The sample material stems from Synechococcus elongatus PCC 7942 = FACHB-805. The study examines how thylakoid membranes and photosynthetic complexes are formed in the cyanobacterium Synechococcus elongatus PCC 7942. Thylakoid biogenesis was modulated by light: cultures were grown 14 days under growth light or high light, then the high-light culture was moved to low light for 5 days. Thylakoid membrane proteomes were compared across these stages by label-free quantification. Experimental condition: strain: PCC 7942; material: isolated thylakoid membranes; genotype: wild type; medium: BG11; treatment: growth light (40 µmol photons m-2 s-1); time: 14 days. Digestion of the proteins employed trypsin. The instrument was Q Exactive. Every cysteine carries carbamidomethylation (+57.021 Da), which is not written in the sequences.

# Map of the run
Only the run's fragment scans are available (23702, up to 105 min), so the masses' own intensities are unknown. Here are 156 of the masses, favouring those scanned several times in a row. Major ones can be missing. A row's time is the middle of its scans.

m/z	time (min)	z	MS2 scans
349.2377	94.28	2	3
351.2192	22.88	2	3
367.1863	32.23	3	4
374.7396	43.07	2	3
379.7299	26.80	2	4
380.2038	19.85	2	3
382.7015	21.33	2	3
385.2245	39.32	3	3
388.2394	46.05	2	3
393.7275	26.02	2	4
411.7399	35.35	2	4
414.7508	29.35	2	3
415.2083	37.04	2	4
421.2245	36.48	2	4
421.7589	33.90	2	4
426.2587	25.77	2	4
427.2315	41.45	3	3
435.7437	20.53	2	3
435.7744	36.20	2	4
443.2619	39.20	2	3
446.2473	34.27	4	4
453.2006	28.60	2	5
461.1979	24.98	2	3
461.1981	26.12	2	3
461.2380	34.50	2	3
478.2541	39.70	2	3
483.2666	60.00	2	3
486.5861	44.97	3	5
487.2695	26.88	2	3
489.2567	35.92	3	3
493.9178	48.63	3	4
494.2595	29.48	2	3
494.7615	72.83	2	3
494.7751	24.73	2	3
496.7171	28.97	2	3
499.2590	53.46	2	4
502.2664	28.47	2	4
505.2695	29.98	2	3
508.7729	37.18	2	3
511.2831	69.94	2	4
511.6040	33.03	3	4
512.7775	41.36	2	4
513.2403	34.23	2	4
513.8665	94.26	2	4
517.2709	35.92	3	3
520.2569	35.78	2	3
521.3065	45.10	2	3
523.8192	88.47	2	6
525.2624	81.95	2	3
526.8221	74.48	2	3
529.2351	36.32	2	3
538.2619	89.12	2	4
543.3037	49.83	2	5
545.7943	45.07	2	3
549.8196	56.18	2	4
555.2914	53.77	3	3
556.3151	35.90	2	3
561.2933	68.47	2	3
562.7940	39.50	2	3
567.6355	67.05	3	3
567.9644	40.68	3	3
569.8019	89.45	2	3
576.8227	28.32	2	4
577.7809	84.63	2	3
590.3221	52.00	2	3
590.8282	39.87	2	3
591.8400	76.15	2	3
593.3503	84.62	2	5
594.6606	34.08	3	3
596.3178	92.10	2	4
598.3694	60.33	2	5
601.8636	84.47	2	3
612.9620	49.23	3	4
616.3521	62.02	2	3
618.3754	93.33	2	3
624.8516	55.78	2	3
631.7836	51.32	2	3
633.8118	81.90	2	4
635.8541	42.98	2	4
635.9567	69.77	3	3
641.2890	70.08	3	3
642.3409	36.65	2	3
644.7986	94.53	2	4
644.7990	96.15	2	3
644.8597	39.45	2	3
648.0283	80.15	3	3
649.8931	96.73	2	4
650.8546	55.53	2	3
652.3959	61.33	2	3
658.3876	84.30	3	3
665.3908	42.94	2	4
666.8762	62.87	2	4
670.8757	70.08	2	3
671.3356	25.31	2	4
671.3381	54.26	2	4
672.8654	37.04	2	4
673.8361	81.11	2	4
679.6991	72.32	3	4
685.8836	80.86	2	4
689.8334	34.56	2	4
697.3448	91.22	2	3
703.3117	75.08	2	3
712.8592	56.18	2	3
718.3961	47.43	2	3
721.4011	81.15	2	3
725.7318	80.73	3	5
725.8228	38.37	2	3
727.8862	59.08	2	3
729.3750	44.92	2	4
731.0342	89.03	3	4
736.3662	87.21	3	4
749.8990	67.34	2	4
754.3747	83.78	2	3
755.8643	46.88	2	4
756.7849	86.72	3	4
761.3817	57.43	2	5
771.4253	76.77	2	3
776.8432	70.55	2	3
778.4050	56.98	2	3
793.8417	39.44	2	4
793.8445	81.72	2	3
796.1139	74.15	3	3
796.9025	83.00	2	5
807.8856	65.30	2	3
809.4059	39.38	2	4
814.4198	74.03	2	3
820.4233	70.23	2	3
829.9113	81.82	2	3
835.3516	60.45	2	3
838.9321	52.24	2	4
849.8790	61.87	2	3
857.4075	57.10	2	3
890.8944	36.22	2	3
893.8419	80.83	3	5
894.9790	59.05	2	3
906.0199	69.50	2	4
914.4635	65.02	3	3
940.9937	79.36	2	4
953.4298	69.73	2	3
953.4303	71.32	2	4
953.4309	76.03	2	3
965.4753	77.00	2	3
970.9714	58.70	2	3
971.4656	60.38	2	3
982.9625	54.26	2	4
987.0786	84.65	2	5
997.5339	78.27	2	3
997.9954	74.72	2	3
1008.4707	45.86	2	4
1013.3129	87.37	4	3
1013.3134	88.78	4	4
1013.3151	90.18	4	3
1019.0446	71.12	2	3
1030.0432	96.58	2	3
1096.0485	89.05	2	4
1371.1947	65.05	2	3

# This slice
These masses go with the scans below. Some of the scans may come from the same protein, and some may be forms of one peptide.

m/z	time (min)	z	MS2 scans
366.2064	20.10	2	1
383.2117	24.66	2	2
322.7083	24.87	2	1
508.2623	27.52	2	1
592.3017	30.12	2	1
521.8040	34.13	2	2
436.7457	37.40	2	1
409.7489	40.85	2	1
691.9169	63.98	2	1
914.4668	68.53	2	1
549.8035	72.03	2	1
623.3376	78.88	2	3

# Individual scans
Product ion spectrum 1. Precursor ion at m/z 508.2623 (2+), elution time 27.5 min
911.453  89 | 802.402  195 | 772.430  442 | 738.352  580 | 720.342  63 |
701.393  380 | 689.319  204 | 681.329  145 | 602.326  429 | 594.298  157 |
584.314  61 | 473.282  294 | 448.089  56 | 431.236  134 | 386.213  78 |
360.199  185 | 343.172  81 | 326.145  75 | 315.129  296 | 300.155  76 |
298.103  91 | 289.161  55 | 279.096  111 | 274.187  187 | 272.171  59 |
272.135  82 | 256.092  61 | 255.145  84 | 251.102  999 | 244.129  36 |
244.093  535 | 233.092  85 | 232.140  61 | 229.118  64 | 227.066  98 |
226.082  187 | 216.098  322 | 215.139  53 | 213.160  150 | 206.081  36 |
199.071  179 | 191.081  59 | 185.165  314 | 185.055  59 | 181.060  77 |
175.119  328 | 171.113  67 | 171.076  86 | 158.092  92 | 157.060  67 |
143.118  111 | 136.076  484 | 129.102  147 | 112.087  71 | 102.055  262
Suggested sequence: NEAVELANR (confidence 0.99)
Protein: Transcription antitermination protein NusB (nusB, Q8GIR7)
Ion assignments: 102.055 [imm(E)], 112.087 [imm(R-NH3)], 143.118 [internal AV-CO], 158.092 [y1-NH3], 171.113 [internal AV], 175.119 [y1], 216.098 [a2], 226.082 [b2-H2O], 227.066 [b2-NH3], 229.118 [internal VE], 244.093 [b2], 272.135 [y2-NH3], 289.161 [y2], 298.103 [b3-NH3], 300.155 [internal EAV], 315.129 [b3], 343.172 [y3-NH3], 360.199 [y3], 473.282 [y4], 584.314 [y5-H2O], 602.326 [y5], 701.393 [y6], 772.430 [y7]

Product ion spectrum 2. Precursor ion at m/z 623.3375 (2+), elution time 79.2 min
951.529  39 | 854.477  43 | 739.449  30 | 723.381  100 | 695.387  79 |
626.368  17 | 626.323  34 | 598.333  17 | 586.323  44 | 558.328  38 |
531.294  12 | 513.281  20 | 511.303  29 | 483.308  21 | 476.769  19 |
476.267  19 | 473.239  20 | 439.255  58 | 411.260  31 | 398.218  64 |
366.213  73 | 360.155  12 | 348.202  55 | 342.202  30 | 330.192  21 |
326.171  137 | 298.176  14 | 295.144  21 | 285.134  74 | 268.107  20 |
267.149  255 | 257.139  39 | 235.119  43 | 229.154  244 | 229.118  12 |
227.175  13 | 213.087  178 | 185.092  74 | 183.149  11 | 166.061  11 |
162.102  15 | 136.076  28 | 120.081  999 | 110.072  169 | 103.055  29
Suggested sequence: FFPDLLFHPL (confidence 0.99)
Protein: Photosystem I reaction center subunit IX (psaJ, Q31NU0)
Ion assignments: 110.072 [imm(H)], 120.081 [imm(F)], 185.092 [internal PD-CO], 213.087 [internal PD], 227.175 [internal LL], 229.118 [internal DL], 229.154 [y2], 235.119 [internal HP], 257.139 [internal FH-CO], 267.149 [a2], 285.134 [internal FH], 295.144 [b2], 326.171 [internal PDL], 342.202 [internal DLL], 348.202 [y3-H2O], 360.155 [internal FPD], 366.213 [y3], 398.218 [internal LFH], 439.255 [internal PDLL], 473.239 [internal FPDL], 476.267 [y8++], 476.769 [y8++ iso1], 511.303 [internal LLFH], 513.281 [y4], 586.323 [internal PDLLF], 626.368 [y5], 723.381 [internal PDLLFH], 739.449 [y6], 854.477 [y7], 951.529 [y8]

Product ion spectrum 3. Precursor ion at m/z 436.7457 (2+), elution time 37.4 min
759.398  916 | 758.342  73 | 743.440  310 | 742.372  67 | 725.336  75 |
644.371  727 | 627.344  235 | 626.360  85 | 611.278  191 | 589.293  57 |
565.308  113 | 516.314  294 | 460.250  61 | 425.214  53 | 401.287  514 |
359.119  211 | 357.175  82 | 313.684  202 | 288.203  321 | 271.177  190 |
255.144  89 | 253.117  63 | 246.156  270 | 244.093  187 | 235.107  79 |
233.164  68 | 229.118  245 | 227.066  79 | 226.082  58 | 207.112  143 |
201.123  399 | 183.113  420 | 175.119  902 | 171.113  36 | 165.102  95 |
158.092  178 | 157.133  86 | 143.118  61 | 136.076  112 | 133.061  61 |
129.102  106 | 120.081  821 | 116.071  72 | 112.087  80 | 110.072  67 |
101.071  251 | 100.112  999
Suggested sequence: LDQDILR (confidence 0.99)
Protein: Transcription antitermination protein NusB (nusB, Q8GIR7)
Ion assignments: 101.071 [imm(Q)], 112.087 [imm(R-NH3)], 158.092 [y1-NH3], 175.119 [y1], 201.123 [a2], 229.118 [b2], 244.093 [internal DQ], 271.177 [y2-NH3], 288.203 [y2], 313.684 [y5-H2O++], 357.175 [b3], 359.119 [internal DQD], 401.287 [y3], 516.314 [y4], 626.360 [y5-H2O], 627.344 [y5-NH3], 644.371 [y5], 742.372 [y6-NH3], 759.398 [y6]

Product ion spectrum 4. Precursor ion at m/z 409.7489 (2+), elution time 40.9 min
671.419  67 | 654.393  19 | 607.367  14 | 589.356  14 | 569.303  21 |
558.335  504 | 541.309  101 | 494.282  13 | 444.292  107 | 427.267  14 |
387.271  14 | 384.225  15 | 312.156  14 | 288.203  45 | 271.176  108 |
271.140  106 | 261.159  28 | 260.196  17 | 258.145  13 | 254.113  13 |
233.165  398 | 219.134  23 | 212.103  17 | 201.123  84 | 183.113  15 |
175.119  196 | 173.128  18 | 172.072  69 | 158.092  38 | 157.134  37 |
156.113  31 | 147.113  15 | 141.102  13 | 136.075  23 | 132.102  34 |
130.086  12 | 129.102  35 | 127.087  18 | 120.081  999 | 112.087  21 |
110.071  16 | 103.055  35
Suggested sequence: FINGVLR (confidence 0.99)
Protein: Transcription antitermination protein NusB (nusB, Q8GIR7)
Ion assignments: 112.087 [imm(R-NH3)], 120.081 [imm(F)], 158.092 [y1-NH3], 172.072 [internal NG], 175.119 [y1], 233.165 [a2], 261.159 [b2], 271.140 [internal NGV], 271.176 [y2-NH3], 288.203 [y2], 384.225 [internal INGV], 387.271 [y3], 427.267 [y4-NH3], 444.292 [y4], 541.309 [y5-NH3], 558.335 [y5], 654.393 [y6-NH3], 671.419 [y6]

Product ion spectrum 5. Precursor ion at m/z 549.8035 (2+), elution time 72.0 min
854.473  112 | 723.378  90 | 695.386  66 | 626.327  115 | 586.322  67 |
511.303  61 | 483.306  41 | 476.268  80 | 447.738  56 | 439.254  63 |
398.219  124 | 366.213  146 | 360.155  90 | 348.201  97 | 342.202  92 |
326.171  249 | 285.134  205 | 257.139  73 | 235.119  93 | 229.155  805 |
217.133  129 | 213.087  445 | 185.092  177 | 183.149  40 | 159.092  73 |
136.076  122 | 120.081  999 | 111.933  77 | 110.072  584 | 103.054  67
Compared with scan 2, this peptide measures about 147.07 Da lighter. The peaks in common include that scan's y2, y3, y7 and y8++.
Suggested sequence: FPDLLFHPL (confidence 0.99)
Protein: Photosystem I reaction center subunit IX (psaJ, Q31NU0)
Ion assignments: 110.072 [imm(H)], 120.081 [imm(F)], 185.092 [internal PD-CO], 213.087 [internal PD], 217.133 [a2], 229.155 [y2], 235.119 [internal HP], 257.139 [internal FH-CO], 285.134 [internal FH], 326.171 [internal PDL], 342.202 [internal DLL], 348.201 [y3-H2O], 360.155 [b3], 366.213 [y3], 398.219 [internal LFH], 439.254 [internal PDLL], 476.268 [y8++], 511.303 [internal LLFH], 586.322 [b5], 723.378 [internal PDLLFH], 854.473 [y7]

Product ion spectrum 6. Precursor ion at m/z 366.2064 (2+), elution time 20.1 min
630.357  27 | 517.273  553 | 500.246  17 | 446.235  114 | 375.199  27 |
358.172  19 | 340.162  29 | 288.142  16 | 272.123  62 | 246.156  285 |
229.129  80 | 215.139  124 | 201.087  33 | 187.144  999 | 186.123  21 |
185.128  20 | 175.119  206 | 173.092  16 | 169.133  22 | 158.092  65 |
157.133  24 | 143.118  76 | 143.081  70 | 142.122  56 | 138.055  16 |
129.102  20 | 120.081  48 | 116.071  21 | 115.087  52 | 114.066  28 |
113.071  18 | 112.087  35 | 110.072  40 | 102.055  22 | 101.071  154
Suggested sequence: TLAAEAR (confidence 0.99)
Protein: Transcription antitermination protein NusB (nusB, Q8GIR7)
Ion assignments: 102.055 [imm(E)], 112.087 [imm(R-NH3)], 115.087 [internal AA-CO], 143.081 [internal AA], 157.133 [internal LA-CO], 158.092 [y1-NH3], 173.092 [internal AE-CO], 175.119 [y1], 185.128 [internal LA], 187.144 [a2], 201.087 [internal AE], 215.139 [b2], 229.129 [y2-NH3], 246.156 [y2], 272.123 [internal AAE], 358.172 [y3-NH3], 375.199 [y3], 446.235 [y4], 500.246 [y5-NH3], 517.273 [y5], 630.357 [y6]

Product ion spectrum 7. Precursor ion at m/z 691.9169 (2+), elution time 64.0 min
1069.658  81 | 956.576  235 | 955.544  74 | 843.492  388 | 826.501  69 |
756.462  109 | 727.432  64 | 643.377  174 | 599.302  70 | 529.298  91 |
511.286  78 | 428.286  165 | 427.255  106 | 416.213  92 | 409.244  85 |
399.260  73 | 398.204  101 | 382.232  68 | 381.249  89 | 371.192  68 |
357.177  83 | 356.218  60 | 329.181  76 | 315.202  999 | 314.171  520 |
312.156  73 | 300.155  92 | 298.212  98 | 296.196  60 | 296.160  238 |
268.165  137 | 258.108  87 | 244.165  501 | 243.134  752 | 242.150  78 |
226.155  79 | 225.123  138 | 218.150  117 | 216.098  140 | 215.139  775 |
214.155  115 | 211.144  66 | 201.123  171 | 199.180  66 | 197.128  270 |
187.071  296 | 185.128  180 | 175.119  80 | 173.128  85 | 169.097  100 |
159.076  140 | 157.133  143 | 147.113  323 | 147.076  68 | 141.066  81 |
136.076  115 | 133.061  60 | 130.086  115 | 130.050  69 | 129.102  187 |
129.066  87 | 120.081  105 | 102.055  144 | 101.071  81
Suggested sequence: ELALLSLSQLPAK (confidence 0.99)
Protein: Transcription antitermination protein NusB (nusB, Q8GIR7)
Ion assignments: 101.071 [imm(Q)], 102.055 [a1], 129.102 [y1-H2O], 130.086 [y1-NH3], 147.113 [y1], 157.133 [internal LA-CO], 169.097 [internal PA], 185.128 [internal LA], 201.123 [y2-NH3], 211.144 [internal LP], 214.155 [internal QL-CO], 215.139 [a2], 216.098 [internal SQ], 218.150 [y2], 225.123 [b2-H2O], 242.150 [internal QL], 243.134 [b2], 296.160 [b3-H2O], 298.212 [internal LAL], 314.171 [b3], 315.202 [y3], 329.181 [internal LSQ], 399.260 [a4], 409.244 [b4-H2O], 416.213 [internal SLSQ], 427.255 [b4], 428.286 [y4], 643.377 [y6], 756.462 [y7], 843.492 [y8], 955.544 [b9], 956.576 [y9], 1069.658 [y10]

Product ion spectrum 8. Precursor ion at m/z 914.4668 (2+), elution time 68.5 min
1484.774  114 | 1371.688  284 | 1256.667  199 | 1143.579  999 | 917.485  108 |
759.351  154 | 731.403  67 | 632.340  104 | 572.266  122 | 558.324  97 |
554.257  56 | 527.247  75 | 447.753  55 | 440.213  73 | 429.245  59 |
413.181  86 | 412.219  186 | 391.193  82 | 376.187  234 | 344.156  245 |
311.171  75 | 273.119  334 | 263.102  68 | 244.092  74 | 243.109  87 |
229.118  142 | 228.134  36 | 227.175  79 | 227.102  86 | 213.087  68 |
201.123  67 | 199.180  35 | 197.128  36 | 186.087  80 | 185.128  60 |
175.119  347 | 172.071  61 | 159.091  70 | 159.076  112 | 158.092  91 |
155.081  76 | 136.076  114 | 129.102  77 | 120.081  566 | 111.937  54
Suggested sequence: TGNALDLPEWVQLTDR (confidence 0.99)
Protein: Transcription antitermination protein NusB (nusB, Q8GIR7)
Ion assignments: 158.092 [y1-NH3], 159.076 [b2], 159.091 [imm(W)], 172.071 [internal GN], 175.119 [y1], 185.128 [internal AL], 186.087 [internal NA], 201.123 [internal LD-CO], 227.102 [internal PE], 228.134 [internal VQ], 229.118 [internal LD], 243.109 [internal GNA], 273.119 [b3], 344.156 [b4], 391.193 [y3], 413.181 [internal PEW], 440.213 [b5-NH3], 554.257 [b6-H2O], 572.266 [b6], 632.340 [y5], 731.403 [y6], 917.485 [y7], 1143.579 [y9], 1256.667 [y10], 1371.688 [y11], 1484.774 [y12]

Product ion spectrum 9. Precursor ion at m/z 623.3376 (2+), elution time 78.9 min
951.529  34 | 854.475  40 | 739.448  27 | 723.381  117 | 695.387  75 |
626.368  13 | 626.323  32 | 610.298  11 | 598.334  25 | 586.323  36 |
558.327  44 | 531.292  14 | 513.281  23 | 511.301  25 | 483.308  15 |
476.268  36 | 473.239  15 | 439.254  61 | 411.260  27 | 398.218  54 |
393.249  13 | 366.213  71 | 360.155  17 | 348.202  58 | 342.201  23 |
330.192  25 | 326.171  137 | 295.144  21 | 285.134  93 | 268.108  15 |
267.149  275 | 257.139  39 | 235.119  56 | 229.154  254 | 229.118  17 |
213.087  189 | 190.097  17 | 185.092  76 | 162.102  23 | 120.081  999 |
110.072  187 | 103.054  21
The same precursor as scan 2 and at about the same time. The peaks in common include scan 2's y2, y3, y4, y5, y6, y7, y8 and y8++.
Suggested sequence: FFPDLLFHPL (confidence 0.99)
Protein: Photosystem I reaction center subunit IX (psaJ, Q31NU0)
Ion assignments: 110.072 [imm(H)], 120.081 [imm(F)], 185.092 [internal PD-CO], 213.087 [internal PD], 229.118 [internal DL], 229.154 [y2], 235.119 [internal HP], 257.139 [internal FH-CO], 267.149 [a2], 285.134 [internal FH], 295.144 [b2], 326.171 [internal PDL], 342.201 [internal DLL], 348.202 [y3-H2O], 360.155 [internal FPD], 366.213 [y3], 398.218 [internal LFH], 439.254 [internal PDLL], 473.239 [internal FPDL], 476.268 [y8++], 511.301 [internal LLFH], 513.281 [y4], 586.323 [internal PDLLF], 626.368 [y5], 723.381 [internal PDLLFH], 739.448 [y6], 854.475 [y7], 951.529 [y8]

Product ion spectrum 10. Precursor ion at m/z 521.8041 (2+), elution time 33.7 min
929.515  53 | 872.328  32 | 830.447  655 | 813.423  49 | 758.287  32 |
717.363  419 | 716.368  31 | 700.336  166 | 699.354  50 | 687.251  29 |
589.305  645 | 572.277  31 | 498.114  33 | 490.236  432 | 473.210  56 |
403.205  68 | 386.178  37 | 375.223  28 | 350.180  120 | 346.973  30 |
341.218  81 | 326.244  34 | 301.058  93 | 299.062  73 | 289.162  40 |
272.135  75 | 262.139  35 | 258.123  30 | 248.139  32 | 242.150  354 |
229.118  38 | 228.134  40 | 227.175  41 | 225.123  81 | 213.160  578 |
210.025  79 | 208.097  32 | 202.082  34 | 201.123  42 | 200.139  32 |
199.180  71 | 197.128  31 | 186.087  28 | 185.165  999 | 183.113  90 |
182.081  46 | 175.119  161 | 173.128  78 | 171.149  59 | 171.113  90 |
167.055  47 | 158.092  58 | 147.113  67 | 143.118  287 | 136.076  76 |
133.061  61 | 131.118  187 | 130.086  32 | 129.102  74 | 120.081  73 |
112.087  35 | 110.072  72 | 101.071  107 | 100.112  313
Suggested sequence: LVLQVSNNR (confidence 0.99)
Protein: Transcription antitermination protein NusB (nusB, Q8GIR7)
Ion assignments: 101.071 [imm(Q)], 112.087 [imm(R-NH3)], 158.092 [y1-NH3], 175.119 [y1], 185.165 [a2], 200.139 [internal QV-CO], 202.082 [internal SN], 213.160 [b2], 228.134 [internal QV], 242.150 [internal LQ], 272.135 [y2-NH3], 289.162 [y2], 326.244 [b3], 341.218 [internal VLQ], 350.180 [y6-H2O++], 386.178 [y3-NH3], 403.205 [y3], 473.210 [y4-NH3], 490.236 [y4], 572.277 [y5-NH3], 589.305 [y5], 699.354 [y6-H2O], 700.336 [y6-NH3], 717.363 [y6], 813.423 [y7-NH3], 830.447 [y7], 929.515 [y8]

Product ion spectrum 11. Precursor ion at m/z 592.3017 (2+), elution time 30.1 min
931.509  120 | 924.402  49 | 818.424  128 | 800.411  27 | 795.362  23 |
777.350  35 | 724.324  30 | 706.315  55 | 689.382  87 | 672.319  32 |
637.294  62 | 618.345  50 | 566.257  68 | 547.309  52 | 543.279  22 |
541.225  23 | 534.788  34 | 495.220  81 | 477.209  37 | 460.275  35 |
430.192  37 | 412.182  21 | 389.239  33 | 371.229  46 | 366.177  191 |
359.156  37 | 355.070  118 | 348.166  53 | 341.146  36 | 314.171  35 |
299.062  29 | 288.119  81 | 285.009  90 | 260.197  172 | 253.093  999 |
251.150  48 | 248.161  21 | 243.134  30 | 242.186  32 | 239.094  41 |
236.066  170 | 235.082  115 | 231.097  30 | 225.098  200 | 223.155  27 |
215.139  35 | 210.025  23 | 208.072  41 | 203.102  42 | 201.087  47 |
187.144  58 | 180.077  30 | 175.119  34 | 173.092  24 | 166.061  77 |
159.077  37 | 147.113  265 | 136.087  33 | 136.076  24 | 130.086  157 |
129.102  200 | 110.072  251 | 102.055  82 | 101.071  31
Suggested sequence: DHLEAASAELK (confidence 0.99)
Protein: Transcription antitermination protein NusB (nusB, Q8GIR7)
Ion assignments: 102.055 [imm(E)], 110.072 [imm(H)], 129.102 [y1-H2O], 130.086 [y1-NH3], 147.113 [y1], 159.077 [internal AS], 173.092 [internal EA-CO], 201.087 [internal EA], 215.139 [internal LE-CO], 223.155 [internal HL-CO], 225.098 [a2], 235.082 [b2-H2O], 242.186 [y2-H2O], 243.134 [internal LE], 251.150 [internal HL], 253.093 [b2], 260.197 [y2], 288.119 [internal SAE], 314.171 [internal LEA], 348.166 [b3-H2O], 359.156 [internal EAAS], 366.177 [b3], 371.229 [y3-H2O], 389.239 [y3], 460.275 [y4], 477.209 [b4-H2O], 495.220 [b4], 534.788 [y10++], 547.309 [y5], 566.257 [b5], 618.345 [y6], 637.294 [b6], 689.382 [y7], 706.315 [b7-H2O], 724.324 [b7], 777.350 [b8-H2O], 795.362 [b8], 800.411 [y8-H2O], 818.424 [y8], 924.402 [b9], 931.509 [y9]

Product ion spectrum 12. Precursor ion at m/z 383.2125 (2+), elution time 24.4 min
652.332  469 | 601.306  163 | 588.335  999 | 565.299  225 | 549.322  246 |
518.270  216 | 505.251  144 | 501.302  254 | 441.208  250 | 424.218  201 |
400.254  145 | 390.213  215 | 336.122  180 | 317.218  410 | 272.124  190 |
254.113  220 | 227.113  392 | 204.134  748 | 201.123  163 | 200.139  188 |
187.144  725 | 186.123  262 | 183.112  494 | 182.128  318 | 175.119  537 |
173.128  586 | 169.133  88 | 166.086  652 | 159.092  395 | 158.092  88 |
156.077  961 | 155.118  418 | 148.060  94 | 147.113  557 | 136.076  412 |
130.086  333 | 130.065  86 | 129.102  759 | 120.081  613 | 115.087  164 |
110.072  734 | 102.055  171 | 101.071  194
Suggested sequence: LSTM[Oxidation]LGK (confidence 0.90)
Protein: Transcription antitermination protein NusB (nusB, Q8GIR7)
Ion assignments: 129.102 [y1-H2O], 130.086 [y1-NH3], 147.113 [y1], 173.128 [a2], 183.112 [b2-H2O], 186.123 [y2-H2O], 201.123 [b2], 204.134 [y2], 317.218 [y3], 336.122 [internal STM[Oxidation]], 400.254 [y4-CH4SO], 501.302 [y5-CH4SO], 565.299 [y5], 588.335 [y6-CH4SO], 601.306 [b6-H2O], 652.332 [y6]

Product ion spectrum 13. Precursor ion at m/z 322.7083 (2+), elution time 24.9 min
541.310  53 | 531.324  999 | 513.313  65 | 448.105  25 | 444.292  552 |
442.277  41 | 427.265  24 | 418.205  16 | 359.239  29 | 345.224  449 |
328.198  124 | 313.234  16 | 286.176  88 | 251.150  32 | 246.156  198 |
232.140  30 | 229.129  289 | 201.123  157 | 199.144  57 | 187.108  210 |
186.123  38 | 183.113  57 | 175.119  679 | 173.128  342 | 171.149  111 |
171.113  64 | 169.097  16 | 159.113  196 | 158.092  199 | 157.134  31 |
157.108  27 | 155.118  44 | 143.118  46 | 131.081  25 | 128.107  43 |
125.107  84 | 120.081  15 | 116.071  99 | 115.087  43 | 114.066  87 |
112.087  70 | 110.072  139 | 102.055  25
Suggested sequence: unknown

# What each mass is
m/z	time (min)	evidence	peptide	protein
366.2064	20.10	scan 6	TLAAEAR	nusB
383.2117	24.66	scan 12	LSTM[Oxidation]LGK	nusB
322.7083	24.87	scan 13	no label	-
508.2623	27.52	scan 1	NEAVELANR	nusB
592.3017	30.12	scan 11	DHLEAASAELK	nusB
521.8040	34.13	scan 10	LVLQVSNNR	nusB
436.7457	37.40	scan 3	LDQDILR	nusB
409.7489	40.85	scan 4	FINGVLR	nusB
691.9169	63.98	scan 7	ELALLSLSQLPAK	nusB
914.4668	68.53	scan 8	TGNALDLPEWVQLTDR	nusB
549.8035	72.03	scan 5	FPDLLFHPL	psaJ
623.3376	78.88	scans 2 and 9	FFPDLLFHPL	psaJ

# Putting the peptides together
- Scans 1, 3, 4, 6, 7, 8, 10, 11 and 12: 9 peptides of Transcription antitermination protein NusB (nusB, Q8GIR7). These scans cover residues 9-21, 40-57, 94-109, 119-127, 149-155, 173-181, 190-196 and 198-204 of its 213 residues.
- Scans 2, 5 and 9: 2 peptides of Photosystem I reaction center subunit IX (psaJ, Q31NU0). These scans cover residues 32-41 of its 41 residues.